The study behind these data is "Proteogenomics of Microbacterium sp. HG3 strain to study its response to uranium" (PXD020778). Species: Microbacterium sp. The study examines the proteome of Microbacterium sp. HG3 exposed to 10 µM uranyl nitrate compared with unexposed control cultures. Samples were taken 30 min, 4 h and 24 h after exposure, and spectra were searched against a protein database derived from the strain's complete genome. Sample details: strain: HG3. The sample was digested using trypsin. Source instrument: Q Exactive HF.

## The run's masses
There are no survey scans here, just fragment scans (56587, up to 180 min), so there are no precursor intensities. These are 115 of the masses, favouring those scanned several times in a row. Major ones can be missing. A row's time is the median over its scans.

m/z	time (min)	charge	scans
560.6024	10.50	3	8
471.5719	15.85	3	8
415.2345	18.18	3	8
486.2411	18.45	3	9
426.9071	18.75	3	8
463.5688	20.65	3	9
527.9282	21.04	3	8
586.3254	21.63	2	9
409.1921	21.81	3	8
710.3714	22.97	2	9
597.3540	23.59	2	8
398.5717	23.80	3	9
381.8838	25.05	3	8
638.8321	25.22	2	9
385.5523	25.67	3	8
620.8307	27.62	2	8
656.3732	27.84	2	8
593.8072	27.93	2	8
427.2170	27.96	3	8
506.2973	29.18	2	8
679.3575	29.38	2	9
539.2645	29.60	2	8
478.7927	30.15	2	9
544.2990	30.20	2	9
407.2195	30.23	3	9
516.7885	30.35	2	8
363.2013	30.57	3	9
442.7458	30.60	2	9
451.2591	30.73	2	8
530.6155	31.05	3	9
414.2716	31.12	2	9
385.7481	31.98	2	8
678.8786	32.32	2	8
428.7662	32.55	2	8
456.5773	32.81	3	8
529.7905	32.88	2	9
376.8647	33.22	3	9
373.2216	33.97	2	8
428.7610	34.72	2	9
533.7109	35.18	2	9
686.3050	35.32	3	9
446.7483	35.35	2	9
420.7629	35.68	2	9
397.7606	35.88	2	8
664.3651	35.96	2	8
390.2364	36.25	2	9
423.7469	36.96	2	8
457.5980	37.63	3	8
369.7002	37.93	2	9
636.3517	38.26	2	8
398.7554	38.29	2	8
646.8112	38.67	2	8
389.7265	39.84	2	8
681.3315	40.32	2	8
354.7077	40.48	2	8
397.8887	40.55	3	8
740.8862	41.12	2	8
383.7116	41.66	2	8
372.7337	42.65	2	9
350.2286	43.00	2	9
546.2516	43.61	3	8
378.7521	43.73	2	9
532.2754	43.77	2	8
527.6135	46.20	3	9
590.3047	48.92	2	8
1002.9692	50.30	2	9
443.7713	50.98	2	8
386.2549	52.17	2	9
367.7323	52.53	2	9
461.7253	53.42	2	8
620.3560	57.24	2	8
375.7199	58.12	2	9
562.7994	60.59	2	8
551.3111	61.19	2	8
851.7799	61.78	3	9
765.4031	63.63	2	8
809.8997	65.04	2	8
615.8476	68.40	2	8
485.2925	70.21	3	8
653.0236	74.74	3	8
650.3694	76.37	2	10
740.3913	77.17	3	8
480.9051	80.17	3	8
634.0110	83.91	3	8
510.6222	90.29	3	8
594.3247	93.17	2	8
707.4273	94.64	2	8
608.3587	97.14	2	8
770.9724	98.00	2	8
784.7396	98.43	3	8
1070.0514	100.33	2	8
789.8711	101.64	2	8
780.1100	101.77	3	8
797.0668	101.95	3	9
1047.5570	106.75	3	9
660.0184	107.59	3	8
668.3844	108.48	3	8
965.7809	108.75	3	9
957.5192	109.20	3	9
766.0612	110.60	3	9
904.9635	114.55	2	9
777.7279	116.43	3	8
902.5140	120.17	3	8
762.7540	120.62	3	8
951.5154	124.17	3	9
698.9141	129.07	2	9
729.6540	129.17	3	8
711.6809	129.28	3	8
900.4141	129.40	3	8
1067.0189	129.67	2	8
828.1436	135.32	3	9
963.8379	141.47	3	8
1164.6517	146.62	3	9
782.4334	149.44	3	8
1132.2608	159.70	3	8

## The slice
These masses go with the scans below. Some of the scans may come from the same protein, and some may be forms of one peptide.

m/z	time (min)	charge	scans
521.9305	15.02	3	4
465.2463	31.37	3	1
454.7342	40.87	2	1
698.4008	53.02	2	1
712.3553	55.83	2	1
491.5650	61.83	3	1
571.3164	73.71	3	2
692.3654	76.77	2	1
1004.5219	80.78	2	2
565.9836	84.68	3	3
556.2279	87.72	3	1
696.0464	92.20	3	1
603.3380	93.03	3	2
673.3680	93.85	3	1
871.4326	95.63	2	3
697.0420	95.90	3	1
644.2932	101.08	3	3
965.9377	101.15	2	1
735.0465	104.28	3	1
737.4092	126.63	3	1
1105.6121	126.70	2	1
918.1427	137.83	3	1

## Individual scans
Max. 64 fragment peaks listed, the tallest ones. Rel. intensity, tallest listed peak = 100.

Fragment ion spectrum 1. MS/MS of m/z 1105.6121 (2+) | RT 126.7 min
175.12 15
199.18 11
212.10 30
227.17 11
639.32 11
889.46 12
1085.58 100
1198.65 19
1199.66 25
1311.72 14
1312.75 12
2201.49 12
Peak annotations: 175.12 -> y1, 889.46 -> y8, 1085.58 -> y10, 1198.65 -> y11, 1311.72 -> y12, 227.17 -> b2, 199.18 -> a2, 212.10 -> internal PN, 639.32 -> internal PNWQL, 1199.66 -> y11 isotope
Likeliest peptide: LLFPNWQLLPVGGC[Carbamidomethyl]DLVIR
Probability correct: 0.90

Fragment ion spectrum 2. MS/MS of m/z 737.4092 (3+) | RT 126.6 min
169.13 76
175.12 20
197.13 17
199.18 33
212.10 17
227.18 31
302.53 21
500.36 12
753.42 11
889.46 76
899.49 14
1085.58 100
Same neutral mass as scan 1, in a different charge state and at about the same time. Recurring here: scan 1's b2, y1, y8 and y10.
Peak annotations: 175.12 -> y1, 500.36 -> y4, 889.46 -> y8, 1085.58 -> y10, 227.18 -> b2, 753.42 -> b6-H2O, 199.18 -> a2, 169.13 -> internal PV-CO, 197.13 -> internal PV, 212.10 -> internal PN
Likeliest peptide: LLFPNWQLLPVGGC[Carbamidomethyl]DLVIR
Probability correct: 0.90

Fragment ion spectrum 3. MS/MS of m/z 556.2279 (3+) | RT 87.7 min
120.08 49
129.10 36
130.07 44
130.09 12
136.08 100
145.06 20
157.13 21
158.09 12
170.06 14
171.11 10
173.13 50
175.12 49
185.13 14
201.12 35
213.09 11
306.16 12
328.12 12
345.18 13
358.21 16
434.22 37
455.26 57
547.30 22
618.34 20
Peak annotations: -
Likeliest peptide: no peptide assigned

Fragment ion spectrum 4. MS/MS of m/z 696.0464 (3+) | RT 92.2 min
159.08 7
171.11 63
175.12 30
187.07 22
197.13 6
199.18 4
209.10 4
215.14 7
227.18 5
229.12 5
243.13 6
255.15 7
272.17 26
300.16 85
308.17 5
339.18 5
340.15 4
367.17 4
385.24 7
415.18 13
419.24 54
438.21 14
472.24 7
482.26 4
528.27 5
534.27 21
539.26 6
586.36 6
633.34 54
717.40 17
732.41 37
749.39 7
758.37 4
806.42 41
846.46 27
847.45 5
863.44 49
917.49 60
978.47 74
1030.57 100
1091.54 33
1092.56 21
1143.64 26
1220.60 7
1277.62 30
Peak annotations: 175.12 -> y1, 586.36 -> y5, 717.40 -> y6, 846.46 -> y7, 917.49 -> y8, 1030.57 -> y9, 1143.64 -> y10, 159.08 -> b2, 367.17 -> b4, 438.21 -> b5, 539.26 -> b6, 749.39 -> b8, 806.42 -> b9, 472.24 -> b10++, 339.18 -> a4, 308.17 -> internal LGH
Likeliest peptide: TGAHATPLGHILAEMQVLAR
Probability correct: 0.99
Another precursor seems to contribute: IGELDMVVDFPR/2 at m/z 695.86, with 171.11 -> b2, 272.17 -> y2, 300.16 -> b3, 419.24 -> y3, 534.27 -> y4, 633.34 -> y5, 732.41 -> y6, 863.44 -> y7, 978.47 -> y8, 1220.60 -> y10, 1277.62 -> y11

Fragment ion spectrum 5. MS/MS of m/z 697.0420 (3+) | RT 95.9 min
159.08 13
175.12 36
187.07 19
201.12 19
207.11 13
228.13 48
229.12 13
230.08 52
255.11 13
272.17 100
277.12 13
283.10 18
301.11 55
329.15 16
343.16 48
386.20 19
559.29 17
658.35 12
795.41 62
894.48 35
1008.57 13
Peak annotations: 175.12 -> y1, 272.17 -> y2, 559.29 -> y5, 658.35 -> y6, 795.41 -> y7, 894.48 -> y8, 187.07 -> b2, 301.11 -> b4, 283.10 -> b4-H2O, 159.08 -> a2, 228.13 -> internal LN, 230.08 -> internal ND, 329.15 -> internal NDV, 343.16 -> internal LND
Likeliest peptide: ADGGILNDVNLLVHVSAEPR
Probability correct: 0.90
From: LCP family protein (PWF71_03985, A0AAJ5VCR9, Microbacterium maritypicum)

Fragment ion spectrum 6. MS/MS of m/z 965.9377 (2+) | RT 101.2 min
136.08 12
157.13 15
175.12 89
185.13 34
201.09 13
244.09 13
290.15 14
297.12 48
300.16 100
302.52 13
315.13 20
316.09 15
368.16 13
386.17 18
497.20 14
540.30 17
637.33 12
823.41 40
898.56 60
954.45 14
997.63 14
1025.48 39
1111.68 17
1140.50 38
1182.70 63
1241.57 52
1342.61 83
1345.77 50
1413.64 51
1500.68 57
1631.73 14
Peak annotations: 175.12 -> y1, 290.15 -> y2, 637.33 -> y5, 823.41 -> y6, 954.45 -> y7, 1025.48 -> y8, 1140.50 -> y9, 1241.57 -> y10, 1342.61 -> y11, 1413.64 -> y12, 1500.68 -> y13, 1631.73 -> y14, 185.13 -> b2, 300.16 -> b3, 157.13 -> a2, 136.08 -> immonium Y
Likeliest peptide: LADMSATTDAMWAYIDR
Probability correct: 0.99
Another precursor seems to contribute: ENAAEAYANVPSLLEIVK/2 at m/z 966.01, with 244.09 -> b2, 315.13 -> b3, 386.17 -> b4, 898.56 -> y8, 997.63 -> y9, 1345.77 -> y12

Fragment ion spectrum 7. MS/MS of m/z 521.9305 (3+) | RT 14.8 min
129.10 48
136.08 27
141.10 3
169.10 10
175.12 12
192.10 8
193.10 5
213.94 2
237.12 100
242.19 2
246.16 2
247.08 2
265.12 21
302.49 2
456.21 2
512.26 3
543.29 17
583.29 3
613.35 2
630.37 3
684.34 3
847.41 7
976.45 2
Peak annotations: 175.12 -> y1, 630.37 -> y5, 543.29 -> y10++, 265.12 -> b2, 613.35 -> y5-NH3, 237.12 -> a2, 141.10 -> internal PA-CO, 169.10 -> internal PA, 456.21 -> internal PATGE, 136.08 -> immonium Y
Likeliest peptide: TYVDPATGEPTTRR
Probability correct: 0.90
Another precursor seems to contribute: LKMDTEYTAHEAR/3 at m/z 522.25, with 242.19 -> b2, 246.16 -> y2, 512.26 -> y4, 583.29 -> y5, 684.34 -> y6, 847.41 -> y7, 976.45 -> y8

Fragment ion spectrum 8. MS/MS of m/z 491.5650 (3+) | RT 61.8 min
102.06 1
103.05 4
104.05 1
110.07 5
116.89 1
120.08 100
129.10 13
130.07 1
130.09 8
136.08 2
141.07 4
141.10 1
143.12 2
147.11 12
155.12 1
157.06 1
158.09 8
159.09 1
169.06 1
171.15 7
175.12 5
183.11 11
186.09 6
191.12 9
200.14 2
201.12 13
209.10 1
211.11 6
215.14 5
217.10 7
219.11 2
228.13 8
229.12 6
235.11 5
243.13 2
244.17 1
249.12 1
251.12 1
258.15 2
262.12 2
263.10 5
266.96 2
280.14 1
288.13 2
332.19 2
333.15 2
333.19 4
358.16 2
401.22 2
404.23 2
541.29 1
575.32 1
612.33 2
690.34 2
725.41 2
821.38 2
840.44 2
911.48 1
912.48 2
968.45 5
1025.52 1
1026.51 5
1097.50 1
Peak annotations: 147.11 -> y1, 332.19 -> y3, 575.32 -> y5, 690.34 -> y6, 821.38 -> y7, 968.45 -> y8, 1097.50 -> y9, 263.10 -> b2, 129.10 -> y1-H2O, 130.09 -> y1-NH3, 258.15 -> y2-NH3, 235.11 -> a2, 158.09 -> internal GQ-CO, 186.09 -> internal GQ, 201.12 -> internal DL-CO, 215.14 -> internal LE-CO, 229.12 -> internal DL, 243.13 -> internal LE, 358.16 -> internal DLE, 102.06 -> immonium E, 104.05 -> immonium M, 120.08 -> immonium F
Likeliest peptide: FDLEFMDKDGQK
Probability correct: 0.99

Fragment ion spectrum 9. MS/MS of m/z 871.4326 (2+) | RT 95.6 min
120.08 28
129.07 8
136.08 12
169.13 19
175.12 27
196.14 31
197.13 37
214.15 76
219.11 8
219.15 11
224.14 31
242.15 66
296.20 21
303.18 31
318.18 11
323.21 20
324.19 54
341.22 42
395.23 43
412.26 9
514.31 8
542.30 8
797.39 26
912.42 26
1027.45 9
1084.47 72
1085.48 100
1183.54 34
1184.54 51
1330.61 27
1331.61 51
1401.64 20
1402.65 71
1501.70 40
Peak annotations: 175.12 -> y1, 303.18 -> y3, 797.39 -> y7, 912.42 -> y8, 1027.45 -> y9, 1084.47 -> y10, 1183.54 -> y11, 1330.61 -> y12, 1401.64 -> y13, 242.15 -> b2, 341.22 -> b3, 412.26 -> b4, 224.14 -> b2-H2O, 323.21 -> b3-H2O, 324.19 -> b3-NH3, 395.23 -> b4-NH3, 542.30 -> b5-NH3, 214.15 -> a2, 129.07 -> internal GA, 219.11 -> internal AF, 318.18 -> internal VAF, 120.08 -> immonium F
Likeliest peptide: QLVAFVGDDAFFEGAR
Probability correct: 0.99

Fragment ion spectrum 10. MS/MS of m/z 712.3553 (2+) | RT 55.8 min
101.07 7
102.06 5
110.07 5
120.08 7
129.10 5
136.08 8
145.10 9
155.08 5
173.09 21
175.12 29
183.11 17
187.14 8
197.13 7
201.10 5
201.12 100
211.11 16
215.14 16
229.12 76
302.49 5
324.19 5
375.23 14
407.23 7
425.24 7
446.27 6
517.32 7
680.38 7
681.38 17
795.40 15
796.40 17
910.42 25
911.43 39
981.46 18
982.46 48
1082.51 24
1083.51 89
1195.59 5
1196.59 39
Peak annotations: 175.12 -> y1, 375.23 -> y3, 446.27 -> y4, 517.32 -> y5, 680.38 -> y6, 795.40 -> y7, 910.42 -> y8, 981.46 -> y9, 1082.51 -> y10, 1195.59 -> y11, 229.12 -> b2, 211.11 -> b2-H2O, 324.19 -> b3-H2O, 425.24 -> b4-H2O, 102.06 -> a1, 201.12 -> a2, 145.10 -> internal TA-CO, 155.08 -> internal TA-H2O, 173.09 -> internal TA, 187.14 -> internal IT-CO, 197.13 -> internal IT-H2O, 215.14 -> internal IT, 136.08 -> immonium Y
Likeliest peptide: EVITADDYAASLR
Probability correct: 0.99
From: SGNH/GDSL hydrolase family protein (F6W70_16070, A0AAD3WZN1, Microbacterium maritypicum)

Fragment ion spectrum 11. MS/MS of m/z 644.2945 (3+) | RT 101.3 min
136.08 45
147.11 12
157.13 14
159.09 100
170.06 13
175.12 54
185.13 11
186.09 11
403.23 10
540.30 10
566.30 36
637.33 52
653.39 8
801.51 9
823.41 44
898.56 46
The same neutral mass as scan 6, at another charge and at about the same time. Recurring here: scan 6's b2, y1, y5 and y6.
Peak annotations: 175.12 -> y1, 403.23 -> y3, 566.30 -> y4, 637.33 -> y5, 823.41 -> y6, 185.13 -> b2, 157.13 -> a2, 136.08 -> immonium Y, 159.09 -> immonium W
Likeliest peptide: LADMSATTDAMWAYIDR
Probability correct: 0.65
Also possible: LADM[Oxidation]AATTDAMWAYIDR [0.25]

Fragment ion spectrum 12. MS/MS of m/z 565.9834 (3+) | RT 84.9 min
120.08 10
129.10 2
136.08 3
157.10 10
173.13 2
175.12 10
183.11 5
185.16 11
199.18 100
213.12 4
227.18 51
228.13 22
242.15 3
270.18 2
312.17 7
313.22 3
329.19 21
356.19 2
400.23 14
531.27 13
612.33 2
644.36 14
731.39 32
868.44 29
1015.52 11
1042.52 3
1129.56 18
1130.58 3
Peak annotations: 175.12 -> y1, 329.19 -> y3, 400.23 -> y4, 531.27 -> y5, 644.36 -> y6, 731.39 -> y7, 868.44 -> y8, 1015.52 -> y9, 1129.56 -> y10, 227.18 -> b2, 312.17 -> y3-NH3, 199.18 -> a2, 129.10 -> internal VG-CO, 157.10 -> internal VG, 228.13 -> internal LN, 242.15 -> internal GAL, 270.18 -> internal LVG, 356.19 -> internal GALN, 120.08 -> immonium F
Likeliest peptide: LLVGALNFHSLMAPGR
Probability correct: 0.99

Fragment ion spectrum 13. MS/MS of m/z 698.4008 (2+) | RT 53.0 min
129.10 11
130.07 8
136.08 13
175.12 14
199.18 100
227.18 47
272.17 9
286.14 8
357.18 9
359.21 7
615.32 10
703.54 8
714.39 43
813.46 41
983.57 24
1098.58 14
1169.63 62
Peak annotations: 175.12 -> y1, 272.17 -> y2, 359.21 -> y3, 615.32 -> y5, 714.39 -> y6, 813.46 -> y7, 983.57 -> y9, 1169.63 -> y11, 227.18 -> b2, 199.18 -> a2, 286.14 -> internal DGL, 357.18 -> internal IADG
Likeliest peptide: LIADGLVVQQSPR
Probability correct: 0.99
From: GntR family transcriptional regulator (F6W70_01625, A0AAD3X2S1, Microbacterium maritypicum)

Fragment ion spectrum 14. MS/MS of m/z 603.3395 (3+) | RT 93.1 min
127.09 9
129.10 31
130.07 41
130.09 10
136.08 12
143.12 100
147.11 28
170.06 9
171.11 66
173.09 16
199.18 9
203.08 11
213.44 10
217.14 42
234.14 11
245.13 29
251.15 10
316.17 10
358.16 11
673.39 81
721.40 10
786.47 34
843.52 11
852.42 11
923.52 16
Peak annotations: 147.11 -> y1, 234.14 -> y2, 673.39 -> y7, 786.47 -> y8, 171.11 -> b2, 129.10 -> y1-H2O, 130.09 -> y1-NH3, 143.12 -> a2, 173.09 -> internal TA, 203.08 -> internal AM, 217.14 -> internal ML-CO, 245.13 -> internal ML, 251.15 -> internal LH, 316.17 -> internal AML, 358.16 -> internal LDE
Likeliest peptide: VAMLLDELHLPLGTASK
Probability correct: 0.90

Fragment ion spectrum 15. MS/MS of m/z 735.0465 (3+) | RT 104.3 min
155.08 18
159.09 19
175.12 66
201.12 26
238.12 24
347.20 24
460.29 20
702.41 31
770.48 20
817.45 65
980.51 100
Peak annotations: 175.12 -> y1, 347.20 -> y3, 460.29 -> y4, 702.41 -> y6, 817.45 -> y7, 980.51 -> y8, 155.08 -> internal PG, 201.12 -> internal VT
Likeliest peptide: LGYTSFVTPGTVYDLELATR
Probability correct: 0.90

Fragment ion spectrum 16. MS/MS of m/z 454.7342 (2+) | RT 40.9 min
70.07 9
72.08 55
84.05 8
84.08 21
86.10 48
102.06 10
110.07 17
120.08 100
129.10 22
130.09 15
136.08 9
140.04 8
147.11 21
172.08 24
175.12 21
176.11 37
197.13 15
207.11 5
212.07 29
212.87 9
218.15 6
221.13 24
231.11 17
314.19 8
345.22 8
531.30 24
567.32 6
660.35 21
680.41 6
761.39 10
Peak annotations: 175.12 -> y1, 345.22 -> y3, 531.30 -> y4, 660.35 -> y5, 761.39 -> y6, 231.11 -> b2-H2O, 221.13 -> a2, 72.08 -> immonium V, 84.05 -> immonium E-H2O, 102.06 -> immonium E, 120.08 -> immonium F
Likeliest peptide: FTEWVAR
Probability correct: 0.99
From: DUF1003 domain-containing protein (DC432_09970, A0A2T7WEI6, Microbacterium testaceum)

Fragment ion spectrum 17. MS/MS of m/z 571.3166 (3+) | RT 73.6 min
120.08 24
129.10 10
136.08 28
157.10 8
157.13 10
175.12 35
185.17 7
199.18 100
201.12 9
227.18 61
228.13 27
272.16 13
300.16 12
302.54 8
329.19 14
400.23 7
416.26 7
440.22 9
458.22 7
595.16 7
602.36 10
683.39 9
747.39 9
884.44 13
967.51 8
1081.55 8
Compared with scan 12, the neutral mass is about 16.00 Da heavier. Shared peaks include that scan's b2, y1, y3 and y4. Moved by the same mass: that scan's y7 to 747.39, y8 to 884.44.
Peak annotations: 175.12 -> y1, 329.19 -> y3, 400.23 -> y4, 747.39 -> y7, 884.44 -> y8, 227.18 -> b2, 683.39 -> y7-CH4SO, 967.51 -> y9-CH4SO, 1081.55 -> y10-CH4SO, 199.18 -> a2, 129.10 -> internal VG-CO, 157.10 -> internal VG, 201.12 -> internal SL, 228.13 -> internal LN, 120.08 -> immonium F
Likeliest peptide: LLVGALNFHSLM[Oxidation]APGR
Probability correct: 0.90

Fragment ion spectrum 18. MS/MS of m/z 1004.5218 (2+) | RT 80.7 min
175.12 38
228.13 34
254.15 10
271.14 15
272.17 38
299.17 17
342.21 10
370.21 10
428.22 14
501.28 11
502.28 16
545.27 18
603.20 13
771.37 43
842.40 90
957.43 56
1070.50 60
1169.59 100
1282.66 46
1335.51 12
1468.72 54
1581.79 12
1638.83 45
Peak annotations: 175.12 -> y1, 272.17 -> y2, 545.27 -> y5, 771.37 -> y7, 842.40 -> y8, 957.43 -> y9, 1070.50 -> y10, 1169.59 -> y11, 1282.66 -> y12, 1468.72 -> y14, 1581.79 -> y15, 1638.83 -> y16, 228.13 -> b3, 299.17 -> b4, 370.21 -> b5, 342.21 -> a5
Likeliest peptide: GAVAAGLDAIVIDAPEGSEPR
Probability correct: 0.99

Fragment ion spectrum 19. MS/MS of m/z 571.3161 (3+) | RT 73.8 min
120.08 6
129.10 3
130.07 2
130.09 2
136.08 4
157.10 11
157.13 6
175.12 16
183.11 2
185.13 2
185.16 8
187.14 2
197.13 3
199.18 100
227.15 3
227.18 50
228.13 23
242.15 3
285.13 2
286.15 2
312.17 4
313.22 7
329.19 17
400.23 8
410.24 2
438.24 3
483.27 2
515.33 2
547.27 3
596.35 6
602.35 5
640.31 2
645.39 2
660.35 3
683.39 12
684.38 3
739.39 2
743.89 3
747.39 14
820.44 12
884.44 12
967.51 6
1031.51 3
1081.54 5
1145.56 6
The same precursor as scan 17 and at about the same time. The peaks in common include that scan's b2, y1, y3, y4, y7 and y8.
Peak annotations: 175.12 -> y1, 329.19 -> y3, 400.23 -> y4, 547.27 -> y5, 660.35 -> y6, 747.39 -> y7, 884.44 -> y8, 1031.51 -> y9, 1145.56 -> y10, 227.18 -> b2, 312.17 -> y3-NH3, 483.27 -> y5-CH4SO, 596.35 -> y6-CH4SO, 820.44 -> y8-CH4SO, 967.51 -> y9-CH4SO, 199.18 -> a2, 129.10 -> internal VG-CO, 157.10 -> internal VG, 157.13 -> internal AL-CO, 185.13 -> internal AL, 228.13 -> internal LN, 242.15 -> internal GAL, 285.13 -> internal FH, 120.08 -> immonium F
Likeliest peptide: LLVGALNFHSLM[Oxidation]APGR
Probability correct: 0.99

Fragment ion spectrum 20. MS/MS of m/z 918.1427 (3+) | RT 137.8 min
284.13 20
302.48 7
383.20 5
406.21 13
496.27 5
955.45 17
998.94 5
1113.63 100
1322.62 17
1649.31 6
Peak annotations: 406.21 -> y4, 1113.63 -> y11, 955.45 -> b10, 1322.62 -> b14-H2O, 284.13 -> internal PGE, 496.27 -> internal PGEVI
Likeliest peptide: APGDTVEDAVANLSWLPGEVILVGSSR
Probability correct: 0.60
Also possible: something else [0.40]

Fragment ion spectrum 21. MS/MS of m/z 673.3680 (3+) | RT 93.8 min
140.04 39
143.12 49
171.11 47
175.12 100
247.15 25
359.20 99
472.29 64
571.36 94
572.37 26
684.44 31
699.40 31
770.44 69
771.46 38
Peak annotations: 175.12 -> y1, 359.20 -> y3, 472.29 -> y4, 571.36 -> y5, 684.44 -> y6, 771.46 -> y7, 699.40 -> b7, 770.44 -> b8, 143.12 -> internal AV-CO, 171.11 -> internal AV
Likeliest peptide: RFPGGALAVDDFSLVLPSR isolated at M+1
Probability correct: 0.90
From: ABC-type quaternary amine transporter (MLI01_00650, A0A4Y4B3W6, Microbacterium maritypicum)

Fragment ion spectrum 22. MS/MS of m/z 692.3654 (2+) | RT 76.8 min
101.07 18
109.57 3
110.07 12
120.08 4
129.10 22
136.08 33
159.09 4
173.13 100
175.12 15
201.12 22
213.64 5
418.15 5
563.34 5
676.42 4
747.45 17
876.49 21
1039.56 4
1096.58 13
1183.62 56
Peak annotations: 175.12 -> y1, 563.34 -> y4, 676.42 -> y5, 747.45 -> y6, 876.49 -> y7, 1039.56 -> y8, 1096.58 -> y9, 1183.62 -> y10, 201.12 -> b2, 173.13 -> a2, 101.07 -> immonium Q, 120.08 -> immonium F, 136.08 -> immonium Y
Likeliest peptide: TVSGYEALQFIR
Probability correct: 0.99
From: LCP family protein (PWF71_03985, A0AAJ5VCR9, Microbacterium maritypicum)

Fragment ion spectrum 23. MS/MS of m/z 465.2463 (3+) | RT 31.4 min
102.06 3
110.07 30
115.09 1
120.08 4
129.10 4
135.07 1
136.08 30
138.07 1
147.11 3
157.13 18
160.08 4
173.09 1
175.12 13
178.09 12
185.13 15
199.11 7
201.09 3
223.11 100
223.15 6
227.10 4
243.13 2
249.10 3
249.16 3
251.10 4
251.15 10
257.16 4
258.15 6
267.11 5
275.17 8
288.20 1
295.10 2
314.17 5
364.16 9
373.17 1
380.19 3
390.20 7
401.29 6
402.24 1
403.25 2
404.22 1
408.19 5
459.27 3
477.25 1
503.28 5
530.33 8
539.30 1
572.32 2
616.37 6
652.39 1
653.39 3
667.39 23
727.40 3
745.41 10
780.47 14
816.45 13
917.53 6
Peak annotations: 175.12 -> y1, 288.20 -> y2, 401.29 -> y3, 530.33 -> y4, 667.39 -> y5, 780.47 -> y6, 917.53 -> y7, 459.27 -> y7++, 572.32 -> y9++, 251.10 -> b2, 223.11 -> a2, 199.11 -> internal PE-CO, 223.15 -> internal HL-CO, 227.10 -> internal PE, 243.13 -> internal EL, 249.10 -> internal EH-H2O, 251.15 -> internal HL, 267.11 -> internal EH, 364.16 -> internal PEH, 380.19 -> internal EHL, 477.25 -> internal PEHL, 102.06 -> immonium E, 110.07 -> immonium H, 136.08 -> immonium Y
Likeliest peptide: SYPEHLHELIR
Probability correct: 0.99
From: SGNH/GDSL hydrolase family protein (F6W70_16070, A0AAD3WZN1, Microbacterium maritypicum)

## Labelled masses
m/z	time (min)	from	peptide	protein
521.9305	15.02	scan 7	TYVDPATGEPTTRR	-
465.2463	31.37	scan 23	SYPEHLHELIR	SGNH/GDSL hydrolase family protein (A0AAD3WZN1)
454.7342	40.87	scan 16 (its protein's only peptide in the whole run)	FTEWVAR	DUF1003 domain-containing protein (A0A2T7WEI6) (rests on one peptide)
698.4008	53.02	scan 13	LIADGLVVQQSPR	GntR family transcriptional regulator (A0AAD3X2S1)
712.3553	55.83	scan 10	EVITADDYAASLR	SGNH/GDSL hydrolase family protein (A0AAD3WZN1)
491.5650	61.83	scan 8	FDLEFMDKDGQK	-
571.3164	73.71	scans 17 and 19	LLVGALNFHSLM[Oxidation]APGR	-
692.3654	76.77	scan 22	TVSGYEALQFIR	LCP family protein (A0AAJ5VCR9)
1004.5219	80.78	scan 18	GAVAAGLDAIVIDAPEGSEPR	-
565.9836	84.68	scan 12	LLVGALNFHSLMAPGR	-
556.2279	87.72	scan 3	no label	-
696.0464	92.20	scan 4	TGAHATPLGHILAEMQVLAR	-
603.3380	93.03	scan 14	VAMLLDELHLPLGTASK	-
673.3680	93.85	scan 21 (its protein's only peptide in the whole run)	RFPGGALAVDDFSLVLPSR isolated at M+1	ABC-type quaternary amine transporter (A0A4Y4B3W6) (rests on one peptide)
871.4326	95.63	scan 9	QLVAFVGDDAFFEGAR	-
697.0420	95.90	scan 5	ADGGILNDVNLLVHVSAEPR	LCP family protein (A0AAJ5VCR9)
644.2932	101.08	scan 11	LADMSATTDAMWAYIDR (uncertain)	-
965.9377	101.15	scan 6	LADMSATTDAMWAYIDR	-
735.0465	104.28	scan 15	LGYTSFVTPGTVYDLELATR	-
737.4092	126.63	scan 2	LLFPNWQLLPVGGC[Carbamidomethyl]DLVIR	-
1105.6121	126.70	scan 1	LLFPNWQLLPVGGC[Carbamidomethyl]DLVIR	-
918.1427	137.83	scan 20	APGDTVEDAVANLSWLPGEVILVGSSR (uncertain)	-

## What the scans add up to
- Scans 5 and 22: 2 peptides of LCP family protein (PWF71_03985, A0AAJ5VCR9, Microbacterium maritypicum). These scans cover residues 108-127 and 230-241 of its 427 residues.
- Scans 10 and 23: 2 peptides of SGNH/GDSL hydrolase family protein (F6W70_16070, A0AAD3WZN1, Microbacterium maritypicum). These scans cover residues 50-60 and 115-127 of its 245 residues.